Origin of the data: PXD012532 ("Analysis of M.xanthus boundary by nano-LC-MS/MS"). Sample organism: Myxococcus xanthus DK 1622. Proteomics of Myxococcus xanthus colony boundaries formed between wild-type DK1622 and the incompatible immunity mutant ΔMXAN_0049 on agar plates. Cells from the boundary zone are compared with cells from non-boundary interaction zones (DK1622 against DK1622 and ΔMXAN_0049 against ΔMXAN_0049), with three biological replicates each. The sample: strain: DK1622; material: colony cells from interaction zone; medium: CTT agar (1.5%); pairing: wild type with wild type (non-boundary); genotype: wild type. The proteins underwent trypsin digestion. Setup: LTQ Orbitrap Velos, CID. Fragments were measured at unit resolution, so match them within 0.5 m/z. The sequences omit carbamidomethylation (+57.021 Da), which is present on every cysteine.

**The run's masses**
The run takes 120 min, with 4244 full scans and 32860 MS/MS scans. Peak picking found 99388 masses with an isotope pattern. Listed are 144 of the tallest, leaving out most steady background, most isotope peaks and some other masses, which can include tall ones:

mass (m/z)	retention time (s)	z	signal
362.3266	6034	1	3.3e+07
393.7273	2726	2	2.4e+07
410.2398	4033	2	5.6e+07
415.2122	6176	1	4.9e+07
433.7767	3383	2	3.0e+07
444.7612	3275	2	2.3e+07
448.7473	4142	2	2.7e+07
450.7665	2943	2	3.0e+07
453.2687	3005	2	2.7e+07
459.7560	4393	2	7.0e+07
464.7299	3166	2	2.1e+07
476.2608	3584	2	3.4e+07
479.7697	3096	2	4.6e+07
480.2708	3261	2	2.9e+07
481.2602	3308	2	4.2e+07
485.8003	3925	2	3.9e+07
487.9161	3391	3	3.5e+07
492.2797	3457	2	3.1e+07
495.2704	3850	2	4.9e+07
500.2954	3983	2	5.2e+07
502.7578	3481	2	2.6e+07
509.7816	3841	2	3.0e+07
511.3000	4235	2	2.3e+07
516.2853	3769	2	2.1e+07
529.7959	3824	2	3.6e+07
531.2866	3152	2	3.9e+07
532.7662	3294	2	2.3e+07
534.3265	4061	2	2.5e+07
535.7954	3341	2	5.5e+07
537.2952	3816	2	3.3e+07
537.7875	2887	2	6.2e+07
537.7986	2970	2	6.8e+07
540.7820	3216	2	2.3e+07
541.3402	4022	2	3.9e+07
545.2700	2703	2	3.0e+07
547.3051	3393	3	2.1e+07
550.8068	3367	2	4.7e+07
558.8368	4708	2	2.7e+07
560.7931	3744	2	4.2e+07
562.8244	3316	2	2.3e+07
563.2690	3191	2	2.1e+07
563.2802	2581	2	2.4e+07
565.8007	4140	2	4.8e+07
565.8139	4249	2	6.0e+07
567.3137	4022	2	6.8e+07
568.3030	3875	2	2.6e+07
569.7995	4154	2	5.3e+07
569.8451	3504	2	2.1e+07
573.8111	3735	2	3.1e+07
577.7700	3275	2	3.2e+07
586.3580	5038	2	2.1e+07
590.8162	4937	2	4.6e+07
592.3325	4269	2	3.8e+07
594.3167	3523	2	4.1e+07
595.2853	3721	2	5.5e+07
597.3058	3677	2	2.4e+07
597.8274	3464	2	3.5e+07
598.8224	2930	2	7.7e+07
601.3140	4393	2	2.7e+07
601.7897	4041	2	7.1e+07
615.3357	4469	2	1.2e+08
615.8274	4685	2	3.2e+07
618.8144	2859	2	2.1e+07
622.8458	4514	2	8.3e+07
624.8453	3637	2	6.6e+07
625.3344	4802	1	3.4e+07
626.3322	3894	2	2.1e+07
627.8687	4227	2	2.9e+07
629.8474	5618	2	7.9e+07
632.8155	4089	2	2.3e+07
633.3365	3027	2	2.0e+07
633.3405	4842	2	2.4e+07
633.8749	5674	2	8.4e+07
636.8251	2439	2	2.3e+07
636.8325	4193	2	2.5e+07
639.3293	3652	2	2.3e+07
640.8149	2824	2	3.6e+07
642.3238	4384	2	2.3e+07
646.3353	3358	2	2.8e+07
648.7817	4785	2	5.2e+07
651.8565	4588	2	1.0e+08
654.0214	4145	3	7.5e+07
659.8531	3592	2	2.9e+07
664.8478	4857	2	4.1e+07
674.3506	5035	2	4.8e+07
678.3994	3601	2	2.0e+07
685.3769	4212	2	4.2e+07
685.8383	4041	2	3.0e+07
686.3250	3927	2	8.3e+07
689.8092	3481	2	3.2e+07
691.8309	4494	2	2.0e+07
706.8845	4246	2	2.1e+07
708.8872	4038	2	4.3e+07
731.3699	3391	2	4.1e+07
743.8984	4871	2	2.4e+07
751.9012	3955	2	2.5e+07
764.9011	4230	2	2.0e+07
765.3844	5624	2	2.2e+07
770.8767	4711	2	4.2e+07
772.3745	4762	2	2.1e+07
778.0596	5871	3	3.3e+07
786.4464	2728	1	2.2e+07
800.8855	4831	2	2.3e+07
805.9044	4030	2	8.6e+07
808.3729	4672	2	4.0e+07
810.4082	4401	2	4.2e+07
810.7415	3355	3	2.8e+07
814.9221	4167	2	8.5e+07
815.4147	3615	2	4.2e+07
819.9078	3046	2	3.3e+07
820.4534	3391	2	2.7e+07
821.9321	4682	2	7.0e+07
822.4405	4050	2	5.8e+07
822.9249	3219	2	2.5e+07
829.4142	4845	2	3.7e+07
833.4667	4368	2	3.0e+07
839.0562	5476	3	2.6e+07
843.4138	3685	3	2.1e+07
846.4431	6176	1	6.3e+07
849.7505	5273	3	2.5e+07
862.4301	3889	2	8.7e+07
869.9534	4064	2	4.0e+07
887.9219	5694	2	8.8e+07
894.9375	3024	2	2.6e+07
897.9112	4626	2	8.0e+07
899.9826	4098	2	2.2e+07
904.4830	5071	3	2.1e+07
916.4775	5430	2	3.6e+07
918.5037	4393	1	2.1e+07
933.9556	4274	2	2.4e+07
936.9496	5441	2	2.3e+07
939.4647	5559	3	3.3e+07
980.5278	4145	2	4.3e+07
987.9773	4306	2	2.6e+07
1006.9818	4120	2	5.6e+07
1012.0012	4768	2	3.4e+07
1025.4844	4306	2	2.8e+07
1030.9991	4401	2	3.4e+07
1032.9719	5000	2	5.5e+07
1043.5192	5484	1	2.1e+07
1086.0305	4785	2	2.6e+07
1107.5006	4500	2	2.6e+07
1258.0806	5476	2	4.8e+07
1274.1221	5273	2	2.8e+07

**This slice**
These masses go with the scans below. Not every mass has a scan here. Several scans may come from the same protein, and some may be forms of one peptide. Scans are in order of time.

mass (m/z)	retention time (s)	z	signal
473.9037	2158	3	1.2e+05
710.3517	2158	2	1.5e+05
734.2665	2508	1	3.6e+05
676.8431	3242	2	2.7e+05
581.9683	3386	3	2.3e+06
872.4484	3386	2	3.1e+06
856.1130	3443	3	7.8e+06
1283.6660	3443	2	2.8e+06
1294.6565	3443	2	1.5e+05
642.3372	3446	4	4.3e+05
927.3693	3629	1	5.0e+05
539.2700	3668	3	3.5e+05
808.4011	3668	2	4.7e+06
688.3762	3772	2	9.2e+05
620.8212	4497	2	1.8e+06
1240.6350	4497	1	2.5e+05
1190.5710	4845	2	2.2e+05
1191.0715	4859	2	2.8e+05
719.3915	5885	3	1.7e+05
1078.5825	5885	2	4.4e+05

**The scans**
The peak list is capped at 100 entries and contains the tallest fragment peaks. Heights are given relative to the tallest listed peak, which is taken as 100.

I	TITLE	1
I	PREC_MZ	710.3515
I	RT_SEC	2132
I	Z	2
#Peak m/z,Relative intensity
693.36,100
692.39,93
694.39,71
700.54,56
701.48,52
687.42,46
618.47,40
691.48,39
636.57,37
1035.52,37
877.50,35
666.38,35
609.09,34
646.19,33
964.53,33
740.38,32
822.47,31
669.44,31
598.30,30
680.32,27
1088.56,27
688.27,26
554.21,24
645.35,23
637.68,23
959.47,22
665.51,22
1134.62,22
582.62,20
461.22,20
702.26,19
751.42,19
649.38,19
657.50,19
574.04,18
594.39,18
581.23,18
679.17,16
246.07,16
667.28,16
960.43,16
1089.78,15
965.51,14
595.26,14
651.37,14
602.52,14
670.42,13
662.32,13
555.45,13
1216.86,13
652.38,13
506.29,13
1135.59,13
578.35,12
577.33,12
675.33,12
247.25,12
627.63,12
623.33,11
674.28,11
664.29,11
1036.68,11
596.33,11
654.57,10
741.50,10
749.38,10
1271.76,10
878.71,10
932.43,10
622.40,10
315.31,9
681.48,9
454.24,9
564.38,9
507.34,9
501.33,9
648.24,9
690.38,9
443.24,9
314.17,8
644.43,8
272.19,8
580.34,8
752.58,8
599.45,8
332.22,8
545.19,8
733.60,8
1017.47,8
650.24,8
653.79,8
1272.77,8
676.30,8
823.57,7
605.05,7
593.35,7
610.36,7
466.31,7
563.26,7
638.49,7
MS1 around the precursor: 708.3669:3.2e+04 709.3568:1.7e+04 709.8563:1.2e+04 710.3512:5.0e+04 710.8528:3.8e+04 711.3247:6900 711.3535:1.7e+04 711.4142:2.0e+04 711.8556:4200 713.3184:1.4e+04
First choice: LAAEASHAAHEQGK
Confidence: 0.99
Protein: DSBA-like thioredoxin domain protein (MXAN_3206, Q1D7G6)
Assigned peaks:
| m/z | ion |
|---|---|
| 332.22 | y3 |
| 443.24 | y4-H2O |
| 461.22 | y4 |
| 580.34 | y5-H2O |
| 598.30 | y5 |
| 599.45 | y5 iso1 |
| 618.47 | y12(2+) |
| 651.37 | y6-H2O |
| 653.79 | y13(2+) |
| 662.32 | b7-H2O |
| 669.44 | y6 |
| 670.42 | y6 iso1 |
| 680.32 | b7 |
| 681.48 | b7 iso1 |
| 740.38 | y7 |
| 741.50 | y7 iso1 |
| 751.42 | b8 |
| 752.58 | b8 iso1 |
| 822.47 | b9 |
| 823.57 | b9 iso1 |
| 877.50 | y8 |
| 959.47 | b10 |
| 960.43 | b10 iso1 |
| 964.53 | y9 |
| 965.51 | y9 iso1 |
| 1017.47 | y10-H2O |
| 1035.52 | y10 |
| 1036.68 | y10 iso1 |
| 1088.56 | b11 |

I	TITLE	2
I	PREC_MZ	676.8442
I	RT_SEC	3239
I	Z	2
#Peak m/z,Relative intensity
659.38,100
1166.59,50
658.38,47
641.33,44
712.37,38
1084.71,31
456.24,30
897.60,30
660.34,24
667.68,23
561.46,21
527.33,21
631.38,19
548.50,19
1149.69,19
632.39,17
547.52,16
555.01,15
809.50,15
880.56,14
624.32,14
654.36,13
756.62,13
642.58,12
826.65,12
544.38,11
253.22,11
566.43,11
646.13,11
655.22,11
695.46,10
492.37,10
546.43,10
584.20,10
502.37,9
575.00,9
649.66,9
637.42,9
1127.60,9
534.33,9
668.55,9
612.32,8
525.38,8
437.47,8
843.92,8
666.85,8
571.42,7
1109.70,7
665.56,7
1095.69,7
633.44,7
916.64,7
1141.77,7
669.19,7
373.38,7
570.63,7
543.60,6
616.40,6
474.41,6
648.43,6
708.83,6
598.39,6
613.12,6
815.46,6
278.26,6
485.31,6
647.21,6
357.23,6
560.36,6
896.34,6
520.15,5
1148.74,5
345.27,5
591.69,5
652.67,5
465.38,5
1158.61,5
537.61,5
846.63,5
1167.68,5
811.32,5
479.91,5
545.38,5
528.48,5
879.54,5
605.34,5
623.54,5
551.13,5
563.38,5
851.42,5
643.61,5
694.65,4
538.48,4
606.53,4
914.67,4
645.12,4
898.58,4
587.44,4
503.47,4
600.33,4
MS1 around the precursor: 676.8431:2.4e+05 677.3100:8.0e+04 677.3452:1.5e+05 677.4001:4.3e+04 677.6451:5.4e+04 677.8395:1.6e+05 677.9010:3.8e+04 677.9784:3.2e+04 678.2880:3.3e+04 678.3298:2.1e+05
First choice: LNAENVANAPTAPA
Confidence: 0.99
Protein: DSBA-like thioredoxin domain protein (MXAN_3206, Q1D7G6)
Assigned peaks:
| m/z | ion |
|---|---|
| 456.24 | y5 |
| 525.38 | b5-NH3 |
| 527.33 | y6 |
| 528.48 | y6 iso1 |
| 624.32 | b6-NH3 or y7-NH3 |
| 641.33 | y7 or b6 |
| 667.68 | prec-H2O(2+) |
| 712.37 | y8 |
| 897.60 | b9 |
| 898.58 | b9 iso1 |
| 1095.69 | b11 |
| 1166.59 | b12 |
| 1167.68 | b12 iso1 |

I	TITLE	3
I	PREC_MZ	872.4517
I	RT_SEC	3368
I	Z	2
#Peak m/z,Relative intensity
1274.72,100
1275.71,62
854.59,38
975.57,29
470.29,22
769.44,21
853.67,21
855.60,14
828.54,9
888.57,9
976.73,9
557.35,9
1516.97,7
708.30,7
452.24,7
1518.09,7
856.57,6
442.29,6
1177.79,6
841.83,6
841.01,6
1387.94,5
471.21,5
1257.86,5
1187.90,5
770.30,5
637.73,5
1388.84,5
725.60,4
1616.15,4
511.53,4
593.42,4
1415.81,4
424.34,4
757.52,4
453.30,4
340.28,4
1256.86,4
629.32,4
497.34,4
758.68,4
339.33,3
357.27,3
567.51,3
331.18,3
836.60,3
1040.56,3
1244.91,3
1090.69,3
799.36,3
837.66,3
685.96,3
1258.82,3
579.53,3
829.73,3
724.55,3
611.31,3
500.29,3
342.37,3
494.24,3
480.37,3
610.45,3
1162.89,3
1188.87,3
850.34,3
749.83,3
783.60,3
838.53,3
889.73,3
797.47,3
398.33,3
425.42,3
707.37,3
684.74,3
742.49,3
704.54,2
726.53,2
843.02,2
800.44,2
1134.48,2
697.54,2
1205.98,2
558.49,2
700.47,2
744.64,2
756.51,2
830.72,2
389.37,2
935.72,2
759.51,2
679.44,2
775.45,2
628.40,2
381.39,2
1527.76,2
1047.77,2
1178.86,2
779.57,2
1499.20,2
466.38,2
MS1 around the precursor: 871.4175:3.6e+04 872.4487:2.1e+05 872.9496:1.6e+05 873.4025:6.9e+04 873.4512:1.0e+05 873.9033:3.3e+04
First choice: KVEIPSDSPSFGPANAK
Confidence: 0.99
Protein: DSBA-like thioredoxin domain protein (MXAN_3206, Q1D7G6)
Assigned peaks:
| m/z | ion |
|---|---|
| 339.33 | b3-H2O |
| 340.28 | b3-NH3 |
| 357.27 | b3 |
| 470.29 | b4 |
| 471.21 | b4 iso1 |
| 500.29 | y5 |
| 557.35 | y6 |
| 558.49 | y6 iso1 |
| 567.51 | b5 |
| 704.54 | y7 |
| 769.44 | b7 |
| 770.30 | b7 iso1 |
| 828.54 | a8 |
| 888.57 | y9 |
| 889.73 | y9 iso1 |
| 935.72 | b9-H2O |
| 975.57 | y10 |
| 976.73 | y10 iso1 |
| 1040.56 | b10 |
| 1090.69 | y11 |
| 1177.79 | y12 |
| 1178.86 | y12 iso1 |
| 1274.72 | y13 |
| 1275.71 | y13 iso1 |
| 1516.97 | y15 |
| 1518.09 | y15 iso1 |

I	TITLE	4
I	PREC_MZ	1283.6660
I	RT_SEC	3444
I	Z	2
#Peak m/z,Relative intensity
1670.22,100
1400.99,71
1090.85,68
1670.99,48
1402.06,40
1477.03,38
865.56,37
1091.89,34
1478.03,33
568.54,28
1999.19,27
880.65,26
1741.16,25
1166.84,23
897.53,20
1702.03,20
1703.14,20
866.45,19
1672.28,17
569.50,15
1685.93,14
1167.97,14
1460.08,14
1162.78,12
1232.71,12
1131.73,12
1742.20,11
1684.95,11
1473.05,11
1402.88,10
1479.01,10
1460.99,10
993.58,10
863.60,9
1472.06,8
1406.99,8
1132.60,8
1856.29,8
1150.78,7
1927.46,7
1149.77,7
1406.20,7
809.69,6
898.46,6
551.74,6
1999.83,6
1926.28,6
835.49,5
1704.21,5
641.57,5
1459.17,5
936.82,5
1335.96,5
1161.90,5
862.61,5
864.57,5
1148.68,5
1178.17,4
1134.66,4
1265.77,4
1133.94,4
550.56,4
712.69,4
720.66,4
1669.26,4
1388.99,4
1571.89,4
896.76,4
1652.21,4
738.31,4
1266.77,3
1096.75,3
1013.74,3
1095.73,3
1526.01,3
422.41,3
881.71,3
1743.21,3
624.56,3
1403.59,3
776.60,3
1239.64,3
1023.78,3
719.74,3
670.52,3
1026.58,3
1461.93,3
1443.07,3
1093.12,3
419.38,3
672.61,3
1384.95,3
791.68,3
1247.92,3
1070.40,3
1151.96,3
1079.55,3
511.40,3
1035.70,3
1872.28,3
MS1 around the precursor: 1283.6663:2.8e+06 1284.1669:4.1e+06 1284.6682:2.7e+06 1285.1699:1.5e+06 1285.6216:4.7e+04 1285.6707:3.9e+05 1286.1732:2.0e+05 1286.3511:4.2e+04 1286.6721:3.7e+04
Against scan 2, this peptide measures about 1213.64 Da heavier. Shared peaks include that scan's b9, b11 and b12. Moved by the same mass: that scan's y5 to 1670.22 (y18 here), y6 to 1741.16 (y19 here), y8 to 1926.28 (y21 here).
First choice: LNAENVANAPTAPAAAPGAPAEPPVQK
Confidence: 0.99
Protein: DSBA-like thioredoxin domain protein (MXAN_3206, Q1D7G6)
Assigned peaks:
| m/z | ion |
|---|---|
| 550.56 | y5-H2O |
| 568.54 | y5 |
| 624.56 | b6-NH3 |
| 641.57 | b6 |
| 712.69 | b7 |
| 809.69 | b8-NH3 |
| 865.56 | y8 |
| 866.45 | y8 iso1 |
| 880.65 | b9-NH3 |
| 881.71 | b9-NH3 iso1 |
| 897.53 | b9 |
| 898.46 | b9 iso1 |
| 936.82 | y9 |
| 993.58 | y10 |
| 1070.40 | y23(2+) |
| 1090.85 | y11 |
| 1091.89 | y11 iso1 |
| 1095.73 | b11 |
| 1148.68 | b12-H2O |
| 1149.77 | b12-NH3 |
| 1161.90 | y12 |
| 1166.84 | b12 |
| 1167.97 | b12 iso1 |
| 1232.71 | y13 |
| 1388.99 | b15-NH3 |
| 1400.99 | y15 |
| 1402.06 | y15 iso1 |
| 1460.08 | b16-NH3 |
| 1460.99 | b16-NH3 iso1 |
| 1472.06 | y16 |
| 1477.03 | b16 |
| 1478.03 | b16 iso1 |
| 1652.21 | y18-H2O |
| 1670.22 | y18 |
| 1684.95 | b19-NH3 |
| 1685.93 | b19-NH3 iso1 |
| 1702.03 | b19 |
| 1703.14 | b19 iso1 |
| 1741.16 | y19 |
| 1742.20 | y19 iso1 |
| 1926.28 | y21 |
| 1927.46 | y21 iso1 |
| 1999.19 | b22 |

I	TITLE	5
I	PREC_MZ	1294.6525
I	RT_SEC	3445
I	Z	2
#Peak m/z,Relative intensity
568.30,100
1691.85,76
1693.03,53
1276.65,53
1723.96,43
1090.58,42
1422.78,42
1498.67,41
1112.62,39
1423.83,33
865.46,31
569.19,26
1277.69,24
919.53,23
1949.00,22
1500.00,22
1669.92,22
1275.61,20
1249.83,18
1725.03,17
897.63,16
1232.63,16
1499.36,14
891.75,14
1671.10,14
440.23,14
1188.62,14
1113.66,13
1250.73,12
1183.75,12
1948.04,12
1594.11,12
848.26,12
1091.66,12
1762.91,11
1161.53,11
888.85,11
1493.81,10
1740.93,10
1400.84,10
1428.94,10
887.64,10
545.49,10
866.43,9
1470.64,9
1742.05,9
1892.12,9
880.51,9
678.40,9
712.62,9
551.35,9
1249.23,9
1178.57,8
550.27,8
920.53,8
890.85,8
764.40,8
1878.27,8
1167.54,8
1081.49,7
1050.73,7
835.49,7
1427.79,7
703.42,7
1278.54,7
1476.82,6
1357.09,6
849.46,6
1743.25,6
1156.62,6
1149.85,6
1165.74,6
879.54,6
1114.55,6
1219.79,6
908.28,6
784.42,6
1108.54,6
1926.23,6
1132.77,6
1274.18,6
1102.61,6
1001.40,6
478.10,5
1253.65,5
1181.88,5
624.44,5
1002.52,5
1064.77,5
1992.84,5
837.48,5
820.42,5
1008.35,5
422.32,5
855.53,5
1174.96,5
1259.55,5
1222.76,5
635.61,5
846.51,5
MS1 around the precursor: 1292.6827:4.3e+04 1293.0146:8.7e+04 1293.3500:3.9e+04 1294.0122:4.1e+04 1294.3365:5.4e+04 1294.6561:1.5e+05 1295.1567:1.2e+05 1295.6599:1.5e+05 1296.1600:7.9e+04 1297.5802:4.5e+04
First choice: unassigned

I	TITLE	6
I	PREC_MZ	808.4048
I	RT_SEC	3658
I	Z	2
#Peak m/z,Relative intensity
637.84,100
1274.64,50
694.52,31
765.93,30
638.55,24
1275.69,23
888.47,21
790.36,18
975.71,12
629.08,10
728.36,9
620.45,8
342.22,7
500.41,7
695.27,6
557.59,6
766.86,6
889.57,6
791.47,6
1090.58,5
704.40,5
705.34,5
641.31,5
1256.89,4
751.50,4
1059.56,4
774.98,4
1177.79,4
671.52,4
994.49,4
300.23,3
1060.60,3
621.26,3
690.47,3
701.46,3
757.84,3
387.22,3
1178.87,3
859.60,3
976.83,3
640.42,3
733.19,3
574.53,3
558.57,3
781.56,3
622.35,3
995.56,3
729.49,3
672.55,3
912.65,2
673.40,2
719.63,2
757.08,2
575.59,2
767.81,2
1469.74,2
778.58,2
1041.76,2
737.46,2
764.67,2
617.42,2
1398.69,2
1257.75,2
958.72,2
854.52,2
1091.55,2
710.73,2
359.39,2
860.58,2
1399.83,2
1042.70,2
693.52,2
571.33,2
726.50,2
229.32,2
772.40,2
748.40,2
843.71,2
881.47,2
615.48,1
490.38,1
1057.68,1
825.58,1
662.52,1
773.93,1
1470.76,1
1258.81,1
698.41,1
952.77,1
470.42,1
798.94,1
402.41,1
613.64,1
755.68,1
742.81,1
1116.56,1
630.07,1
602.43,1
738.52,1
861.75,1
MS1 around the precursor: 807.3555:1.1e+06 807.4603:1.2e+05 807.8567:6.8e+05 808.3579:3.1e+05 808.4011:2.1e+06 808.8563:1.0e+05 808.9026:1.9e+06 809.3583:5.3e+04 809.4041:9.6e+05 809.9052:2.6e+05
Relative to scan 3, this peptide measures about 128.09 Da lighter. The peaks in common include scan 3's y5, y7, y9, y10, y11 and y13. Shifted by that mass: that scan's b4 to 342.22 (b3 here), b7 to 641.31 (b6 here).
First choice: VEIPSDSPSFGPANAK
Confidence: 0.99
Protein: DSBA-like thioredoxin domain protein (MXAN_3206, Q1D7G6)
Assigned peaks:
| m/z | ion |
|---|---|
| 342.22 | b3 |
| 500.41 | y5 |
| 629.08 | y13-H2O(2+) |
| 637.84 | y13(2+) |
| 641.31 | b6 |
| 694.52 | y14(2+) |
| 704.40 | y7 |
| 728.36 | b7 |
| 729.49 | b7 iso1 |
| 888.47 | y9 |
| 889.57 | y9 iso1 |
| 975.71 | y10 |
| 976.83 | y10 iso1 |
| 1059.56 | b10 |
| 1060.60 | b10 iso1 |
| 1090.58 | y11 |
| 1091.55 | y11 iso1 |
| 1116.56 | b11 |
| 1274.64 | y13 |
| 1275.69 | y13 iso1 |
| 1398.69 | b14 |
| 1399.83 | b14 iso1 |
| 1469.74 | b15 |
| 1470.76 | b15 iso1 |

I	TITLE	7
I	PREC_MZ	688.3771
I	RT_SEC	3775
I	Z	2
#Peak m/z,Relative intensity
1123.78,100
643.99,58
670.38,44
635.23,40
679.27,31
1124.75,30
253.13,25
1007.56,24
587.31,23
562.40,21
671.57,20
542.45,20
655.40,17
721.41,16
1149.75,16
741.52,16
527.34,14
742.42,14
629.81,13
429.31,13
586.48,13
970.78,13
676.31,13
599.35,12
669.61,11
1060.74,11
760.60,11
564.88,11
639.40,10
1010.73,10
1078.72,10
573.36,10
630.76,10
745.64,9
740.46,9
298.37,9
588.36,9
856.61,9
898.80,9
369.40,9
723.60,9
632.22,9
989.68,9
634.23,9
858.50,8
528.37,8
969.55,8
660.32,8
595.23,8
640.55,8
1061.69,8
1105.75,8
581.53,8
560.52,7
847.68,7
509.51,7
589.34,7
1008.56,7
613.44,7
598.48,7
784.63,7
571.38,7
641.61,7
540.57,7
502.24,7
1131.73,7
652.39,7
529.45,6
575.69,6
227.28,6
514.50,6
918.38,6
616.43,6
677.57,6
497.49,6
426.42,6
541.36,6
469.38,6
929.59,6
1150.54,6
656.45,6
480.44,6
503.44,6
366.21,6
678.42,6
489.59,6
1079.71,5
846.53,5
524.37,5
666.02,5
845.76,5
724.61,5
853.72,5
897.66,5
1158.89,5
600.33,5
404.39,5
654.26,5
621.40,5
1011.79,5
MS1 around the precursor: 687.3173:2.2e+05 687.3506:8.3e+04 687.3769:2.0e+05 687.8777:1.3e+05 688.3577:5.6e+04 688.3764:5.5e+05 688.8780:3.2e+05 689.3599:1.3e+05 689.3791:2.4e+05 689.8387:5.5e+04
First choice: LLAAGTKPEELYA
Confidence: 0.99
Protein: DSBA-like thioredoxin domain protein (MXAN_3206, Q1D7G6)
Assigned peaks:
| m/z | ion |
|---|---|
| 227.28 | b2 |
| 253.13 | y2 |
| 298.37 | b3 |
| 366.21 | y3 |
| 369.40 | b4 |
| 426.42 | b5 |
| 527.34 | b6 |
| 562.40 | b11(2+) |
| 643.99 | b12(2+) |
| 655.40 | b7 |
| 656.45 | b7 iso1 |
| 679.27 | prec-H2O(2+) |
| 721.41 | y6 |
| 1007.56 | y9 |
| 1008.56 | y9 iso1 |
| 1010.73 | b10 |
| 1011.79 | b10 iso1 |
| 1078.72 | y10 |
| 1079.71 | y10 iso1 |
| 1105.75 | b11-H2O |
| 1123.78 | b11 |
| 1124.75 | b11 iso1 |
| 1149.75 | y11 |

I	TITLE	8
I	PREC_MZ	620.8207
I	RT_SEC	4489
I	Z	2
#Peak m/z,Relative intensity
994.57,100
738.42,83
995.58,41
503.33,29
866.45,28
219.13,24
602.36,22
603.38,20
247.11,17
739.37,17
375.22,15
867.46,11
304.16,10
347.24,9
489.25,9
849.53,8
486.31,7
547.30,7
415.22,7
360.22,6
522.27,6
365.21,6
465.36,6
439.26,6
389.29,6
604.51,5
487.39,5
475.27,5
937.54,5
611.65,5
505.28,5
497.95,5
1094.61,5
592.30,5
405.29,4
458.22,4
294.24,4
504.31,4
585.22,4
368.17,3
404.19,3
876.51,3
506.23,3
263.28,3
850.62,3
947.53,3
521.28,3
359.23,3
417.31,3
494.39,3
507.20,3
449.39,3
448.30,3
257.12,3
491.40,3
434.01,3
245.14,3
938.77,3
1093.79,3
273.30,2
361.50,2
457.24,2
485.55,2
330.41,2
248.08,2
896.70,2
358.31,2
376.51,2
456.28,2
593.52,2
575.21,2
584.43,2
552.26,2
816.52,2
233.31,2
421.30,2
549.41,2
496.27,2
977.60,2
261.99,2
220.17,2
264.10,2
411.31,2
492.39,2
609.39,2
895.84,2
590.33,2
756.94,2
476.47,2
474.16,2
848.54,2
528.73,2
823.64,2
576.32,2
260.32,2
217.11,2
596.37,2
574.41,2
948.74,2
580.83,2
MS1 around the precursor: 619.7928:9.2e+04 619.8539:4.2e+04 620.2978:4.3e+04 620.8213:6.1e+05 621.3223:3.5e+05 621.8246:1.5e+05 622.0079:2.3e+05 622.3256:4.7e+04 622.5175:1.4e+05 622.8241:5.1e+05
First choice: FVGAQPFEAFK
Confidence: 0.99
Protein: DSBA-like thioredoxin domain protein (MXAN_3206, Q1D7G6)
Assigned peaks:
| m/z | ion |
|---|---|
| 219.13 | a2 |
| 247.11 | b2 |
| 294.24 | y2 |
| 304.16 | b3 |
| 347.24 | a4 or y3-H2O |
| 365.21 | y3 |
| 375.22 | b4 |
| 475.27 | a5 |
| 486.31 | b5-NH3 |
| 494.39 | y4 |
| 503.33 | b5 |
| 504.31 | b5 iso1 |
| 738.42 | y6 |
| 739.37 | y6 iso1 |
| 866.45 | y7 |
| 867.46 | y7 iso1 |
| 876.51 | b8 |
| 937.54 | y8 |
| 947.53 | b9 |
| 994.57 | y9 |
| 995.58 | y9 iso1 |
| 1094.61 | b10 |

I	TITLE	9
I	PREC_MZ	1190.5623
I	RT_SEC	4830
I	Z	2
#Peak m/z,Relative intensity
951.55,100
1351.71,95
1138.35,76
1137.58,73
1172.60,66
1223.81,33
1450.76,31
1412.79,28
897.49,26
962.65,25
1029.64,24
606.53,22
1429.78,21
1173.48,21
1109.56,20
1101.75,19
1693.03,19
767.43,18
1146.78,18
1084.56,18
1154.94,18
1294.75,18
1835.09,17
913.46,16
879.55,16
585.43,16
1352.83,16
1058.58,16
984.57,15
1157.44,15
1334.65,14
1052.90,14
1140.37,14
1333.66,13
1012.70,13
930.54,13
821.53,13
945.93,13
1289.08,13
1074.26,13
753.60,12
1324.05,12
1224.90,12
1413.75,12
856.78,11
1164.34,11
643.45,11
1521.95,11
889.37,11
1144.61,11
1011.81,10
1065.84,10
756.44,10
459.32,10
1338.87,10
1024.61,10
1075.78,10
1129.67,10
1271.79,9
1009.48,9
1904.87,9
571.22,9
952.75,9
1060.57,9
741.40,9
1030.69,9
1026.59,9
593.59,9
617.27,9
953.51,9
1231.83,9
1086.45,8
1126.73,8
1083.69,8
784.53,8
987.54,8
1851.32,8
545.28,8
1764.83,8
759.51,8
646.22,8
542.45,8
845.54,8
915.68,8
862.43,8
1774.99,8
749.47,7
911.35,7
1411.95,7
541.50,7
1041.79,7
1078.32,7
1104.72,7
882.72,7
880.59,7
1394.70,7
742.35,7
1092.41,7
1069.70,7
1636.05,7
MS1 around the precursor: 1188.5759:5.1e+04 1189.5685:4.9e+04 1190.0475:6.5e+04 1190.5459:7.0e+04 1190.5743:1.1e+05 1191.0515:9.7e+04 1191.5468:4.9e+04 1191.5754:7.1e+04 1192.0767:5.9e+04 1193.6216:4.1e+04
First choice: VEADMAAGNAVGANGTPTFFINGR
Confidence: 0.99
Protein: DSBA-like thioredoxin domain protein (MXAN_3206, Q1D7G6)
Assigned peaks:
| m/z | ion |
|---|---|
| 459.32 | y4 |
| 606.53 | y5 |
| 617.27 | b6 |
| 753.60 | y6 |
| 882.72 | y18(2+) |
| 913.46 | b10-NH3 |
| 930.54 | b10 |
| 951.55 | y8 |
| 952.75 | y8 iso1 |
| 1012.70 | b11-NH3 |
| 1029.64 | b11 |
| 1030.69 | b11 iso1 |
| 1052.90 | y9 |
| 1069.70 | b12-NH3 |
| 1086.45 | b12 |
| 1109.56 | y10 |
| 1223.81 | y11 |
| 1224.90 | y11 iso1 |
| 1271.79 | b14 |
| 1294.75 | y12 |
| 1351.71 | y13 |
| 1352.83 | y13 iso1 |
| 1411.95 | b16-H2O |
| 1412.79 | b16-NH3 |
| 1413.75 | b16-NH3 iso1 |
| 1429.78 | b16 |
| 1450.76 | y14 |
| 1521.95 | y15 |
| 1636.05 | y16 |
| 1693.03 | y17 |
| 1774.99 | b19 |
| 1835.09 | y19 |

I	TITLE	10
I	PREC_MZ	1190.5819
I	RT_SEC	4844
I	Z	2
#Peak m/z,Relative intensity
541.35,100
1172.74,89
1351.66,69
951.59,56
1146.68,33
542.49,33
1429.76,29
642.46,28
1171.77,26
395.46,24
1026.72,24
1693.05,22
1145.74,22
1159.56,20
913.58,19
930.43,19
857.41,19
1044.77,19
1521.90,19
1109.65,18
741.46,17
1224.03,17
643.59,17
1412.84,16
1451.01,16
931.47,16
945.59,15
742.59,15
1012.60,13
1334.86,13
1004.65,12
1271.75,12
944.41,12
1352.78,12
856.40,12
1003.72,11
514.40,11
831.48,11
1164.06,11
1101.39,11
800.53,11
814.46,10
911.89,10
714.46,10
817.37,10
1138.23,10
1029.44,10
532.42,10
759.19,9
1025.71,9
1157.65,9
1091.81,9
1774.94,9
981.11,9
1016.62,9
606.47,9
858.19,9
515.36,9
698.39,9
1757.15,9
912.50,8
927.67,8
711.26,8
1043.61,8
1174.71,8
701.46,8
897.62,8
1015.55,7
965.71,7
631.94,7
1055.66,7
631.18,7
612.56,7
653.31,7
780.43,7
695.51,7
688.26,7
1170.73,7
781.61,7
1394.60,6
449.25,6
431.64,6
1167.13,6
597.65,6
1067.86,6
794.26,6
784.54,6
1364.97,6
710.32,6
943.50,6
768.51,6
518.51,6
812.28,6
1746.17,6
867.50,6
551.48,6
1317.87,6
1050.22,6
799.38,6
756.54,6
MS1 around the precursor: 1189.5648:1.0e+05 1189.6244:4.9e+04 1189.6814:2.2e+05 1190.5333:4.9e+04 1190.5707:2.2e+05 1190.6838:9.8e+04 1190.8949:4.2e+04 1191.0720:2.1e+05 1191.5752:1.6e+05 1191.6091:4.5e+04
The same precursor as scan 9 and at about the same time. Recurring here: that scan's b19, y5, y8, y10, y13, y14, y15 and y17.
First choice: VEADMAAGNAVGANGTPTFFINGR
Confidence: 0.90
Protein: DSBA-like thioredoxin domain protein (MXAN_3206, Q1D7G6)
Assigned peaks:
| m/z | ion |
|---|---|
| 518.51 | a5 |
| 606.47 | y5 |
| 688.26 | b7 |
| 831.48 | a9 |
| 912.50 | b10-H2O |
| 913.58 | b10-NH3 |
| 930.43 | b10 |
| 951.59 | y8 |
| 1012.60 | b11-NH3 |
| 1029.44 | b11 |
| 1109.65 | y10 |
| 1157.65 | b13 |
| 1271.75 | b14 |
| 1351.66 | y13 |
| 1352.78 | y13 iso1 |
| 1412.84 | b16-NH3 |
| 1429.76 | b16 |
| 1451.01 | y14 |
| 1521.90 | y15 |
| 1693.05 | y17 |
| 1746.17 | y18-H2O |
| 1774.94 | b19 |

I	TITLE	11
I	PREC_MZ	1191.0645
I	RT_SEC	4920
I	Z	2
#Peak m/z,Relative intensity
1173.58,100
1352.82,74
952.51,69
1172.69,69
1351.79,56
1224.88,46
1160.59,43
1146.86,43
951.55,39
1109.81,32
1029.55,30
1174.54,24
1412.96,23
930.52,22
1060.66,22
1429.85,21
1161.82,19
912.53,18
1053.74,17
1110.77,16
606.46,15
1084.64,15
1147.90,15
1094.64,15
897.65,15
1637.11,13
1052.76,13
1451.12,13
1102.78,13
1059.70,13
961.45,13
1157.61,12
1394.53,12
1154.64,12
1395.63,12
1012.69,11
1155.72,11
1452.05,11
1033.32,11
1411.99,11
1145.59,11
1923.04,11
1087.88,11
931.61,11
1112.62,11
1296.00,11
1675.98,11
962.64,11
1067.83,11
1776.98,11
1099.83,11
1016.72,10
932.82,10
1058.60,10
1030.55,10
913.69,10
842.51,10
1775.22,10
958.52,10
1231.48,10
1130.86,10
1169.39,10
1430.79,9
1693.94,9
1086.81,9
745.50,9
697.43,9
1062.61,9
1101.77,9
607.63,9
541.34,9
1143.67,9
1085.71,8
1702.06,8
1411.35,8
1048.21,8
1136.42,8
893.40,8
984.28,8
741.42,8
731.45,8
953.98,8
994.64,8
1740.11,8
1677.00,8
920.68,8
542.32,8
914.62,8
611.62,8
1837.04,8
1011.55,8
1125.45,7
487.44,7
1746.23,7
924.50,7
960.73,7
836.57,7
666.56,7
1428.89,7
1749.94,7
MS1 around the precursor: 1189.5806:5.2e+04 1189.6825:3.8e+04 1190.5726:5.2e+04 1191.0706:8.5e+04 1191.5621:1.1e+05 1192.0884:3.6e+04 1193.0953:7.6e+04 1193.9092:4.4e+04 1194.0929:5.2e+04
Against scan 10, the neutral mass is about 0.97 Da heavier. Recurring here: scan 10's b10, b11, b13 and b16.
First choice: VEADMAAGNAVGANGTPTFFIN(+0.98)GR
Confidence: 0.55
Not ruled out: VEADMAAGNAVGAN(+0.98)GTPTFFINGR [0.25]
Same sequence; the site is what is uncertain.
Protein: DSBA-like thioredoxin domain protein (MXAN_3206, Q1D7G6), if the peptide is right
Assigned peaks (best match):
| m/z | ion |
|---|---|
| 745.50 | b8 |
| 842.51 | b9-NH3 |
| 912.53 | b10-H2O |
| 913.69 | b10-H2O iso1 |
| 930.52 | b10 |
| 931.61 | b10 iso1 |
| 952.51 | y8 |
| 984.28 | y20(2+) |
| 1011.55 | b11-H2O |
| 1012.69 | b11-NH3 |
| 1029.55 | b11 |
| 1030.55 | b11 iso1 |
| 1053.74 | y9 |
| 1086.81 | b12 |
| 1157.61 | b13 |
| 1224.88 | y11 |
| 1296.00 | y12 |
| 1352.82 | y13 |
| 1429.85 | b16 |
| 1430.79 | b16 iso1 |
| 1637.11 | y16 |
| 1675.98 | y17-H2O |
| 1677.00 | y17-H2O iso1 |
| 1693.94 | y17 |

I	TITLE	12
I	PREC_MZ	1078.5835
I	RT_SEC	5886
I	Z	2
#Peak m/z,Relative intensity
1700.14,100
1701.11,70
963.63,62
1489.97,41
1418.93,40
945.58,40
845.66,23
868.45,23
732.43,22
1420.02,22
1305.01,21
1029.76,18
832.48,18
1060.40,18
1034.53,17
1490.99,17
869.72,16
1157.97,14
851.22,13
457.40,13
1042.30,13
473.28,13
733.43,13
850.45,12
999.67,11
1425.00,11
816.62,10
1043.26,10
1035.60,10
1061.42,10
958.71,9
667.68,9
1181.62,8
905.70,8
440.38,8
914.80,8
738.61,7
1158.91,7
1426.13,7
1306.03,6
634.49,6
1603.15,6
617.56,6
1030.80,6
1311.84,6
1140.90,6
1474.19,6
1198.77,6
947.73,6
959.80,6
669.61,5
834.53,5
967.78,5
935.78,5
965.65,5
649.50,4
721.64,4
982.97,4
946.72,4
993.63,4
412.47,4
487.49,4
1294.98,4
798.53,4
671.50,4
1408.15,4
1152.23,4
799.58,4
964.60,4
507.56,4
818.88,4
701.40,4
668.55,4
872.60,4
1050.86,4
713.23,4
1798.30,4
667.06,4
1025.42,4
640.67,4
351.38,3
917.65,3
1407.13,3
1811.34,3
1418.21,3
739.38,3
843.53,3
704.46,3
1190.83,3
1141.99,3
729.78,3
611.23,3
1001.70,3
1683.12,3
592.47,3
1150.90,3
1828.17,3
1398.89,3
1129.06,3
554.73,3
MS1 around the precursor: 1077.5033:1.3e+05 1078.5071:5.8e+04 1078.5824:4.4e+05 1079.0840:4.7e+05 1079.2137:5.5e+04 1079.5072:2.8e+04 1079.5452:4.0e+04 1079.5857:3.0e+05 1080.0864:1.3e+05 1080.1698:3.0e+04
First choice: LSGAQPIANFQALIDEELVK
Confidence: 0.99
Protein: DSBA-like thioredoxin domain protein (MXAN_3206, Q1D7G6)
Assigned peaks:
| m/z | ion |
|---|---|
| 440.38 | b5-NH3 |
| 457.40 | b5 |
| 617.56 | y5 |
| 649.50 | b7-H2O |
| 667.68 | b7 |
| 668.55 | b7 iso1 |
| 721.64 | b8-NH3 |
| 732.43 | y6 |
| 733.43 | y6 iso1 |
| 738.61 | b8 |
| 834.53 | b9-H2O |
| 845.66 | y7 |
| 905.70 | y16-H2O(2+) |
| 914.80 | y16(2+) |
| 958.71 | y8 |
| 959.80 | y8 iso1 |
| 999.67 | b10 |
| 1029.76 | y9 |
| 1030.80 | y9 iso1 |
| 1157.97 | y10 |
| 1158.91 | y10 iso1 |
| 1198.77 | b12 |
| 1305.01 | y11 |
| 1306.03 | y11 iso1 |
| 1311.84 | b13 |
| 1418.93 | y12 |
| 1420.02 | y12 iso1 |
| 1425.00 | b14 |
| 1426.13 | b14 iso1 |
| 1489.97 | y13 |
| 1490.99 | y13 iso1 |
| 1603.15 | y14 |
| 1683.12 | y15-NH3 |
| 1700.14 | y15 |
| 1701.11 | y15 iso1 |
| 1828.17 | y16 |

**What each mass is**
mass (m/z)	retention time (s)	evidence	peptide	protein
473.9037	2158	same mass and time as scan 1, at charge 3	LAAEASHAAHEQGK	DSBA-like thioredoxin domain protein (Q1D7G6)
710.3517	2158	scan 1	LAAEASHAAHEQGK	DSBA-like thioredoxin domain protein (Q1D7G6)
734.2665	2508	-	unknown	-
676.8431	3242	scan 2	LNAENVANAPTAPA	DSBA-like thioredoxin domain protein (Q1D7G6)
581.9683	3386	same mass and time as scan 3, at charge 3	KVEIPSDSPSFGPANAK	DSBA-like thioredoxin domain protein (Q1D7G6)
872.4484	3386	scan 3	KVEIPSDSPSFGPANAK	DSBA-like thioredoxin domain protein (Q1D7G6)
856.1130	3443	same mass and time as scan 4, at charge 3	LNAENVANAPTAPAAAPGAPAEPPVQK	DSBA-like thioredoxin domain protein (Q1D7G6)
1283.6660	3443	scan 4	LNAENVANAPTAPAAAPGAPAEPPVQK	DSBA-like thioredoxin domain protein (Q1D7G6)
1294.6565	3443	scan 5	unknown	-
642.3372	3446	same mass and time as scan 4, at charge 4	LNAENVANAPTAPAAAPGAPAEPPVQK	DSBA-like thioredoxin domain protein (Q1D7G6)
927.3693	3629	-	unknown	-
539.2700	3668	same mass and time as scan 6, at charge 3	VEIPSDSPSFGPANAK	DSBA-like thioredoxin domain protein (Q1D7G6)
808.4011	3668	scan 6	VEIPSDSPSFGPANAK	DSBA-like thioredoxin domain protein (Q1D7G6)
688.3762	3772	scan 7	LLAAGTKPEELYA	DSBA-like thioredoxin domain protein (Q1D7G6)
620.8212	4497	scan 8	FVGAQPFEAFK	DSBA-like thioredoxin domain protein (Q1D7G6)
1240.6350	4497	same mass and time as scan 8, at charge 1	FVGAQPFEAFK	DSBA-like thioredoxin domain protein (Q1D7G6)
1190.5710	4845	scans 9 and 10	VEADMAAGNAVGANGTPTFFINGR	DSBA-like thioredoxin domain protein (Q1D7G6)
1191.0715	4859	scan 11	VEADMAAGNAVGANGTPTFFIN(+0.98)GR (uncertain)	DSBA-like thioredoxin domain protein (Q1D7G6), if the peptide is right
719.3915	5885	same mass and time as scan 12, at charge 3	LSGAQPIANFQALIDEELVK	DSBA-like thioredoxin domain protein (Q1D7G6)
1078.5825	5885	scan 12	LSGAQPIANFQALIDEELVK	DSBA-like thioredoxin domain protein (Q1D7G6)

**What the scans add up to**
- Scans 1, 2, 3, 4, 6, 7, 8, 9, 10 and 12: 9 peptides of DSBA-like thioredoxin domain protein (MXAN_3206, Q1D7G6). These scans cover residues 101-120, 161-177, 226-239, 286-309, 311-321, 334-346 and 348-374 of its 551 residues. Scan 11 may belong here too.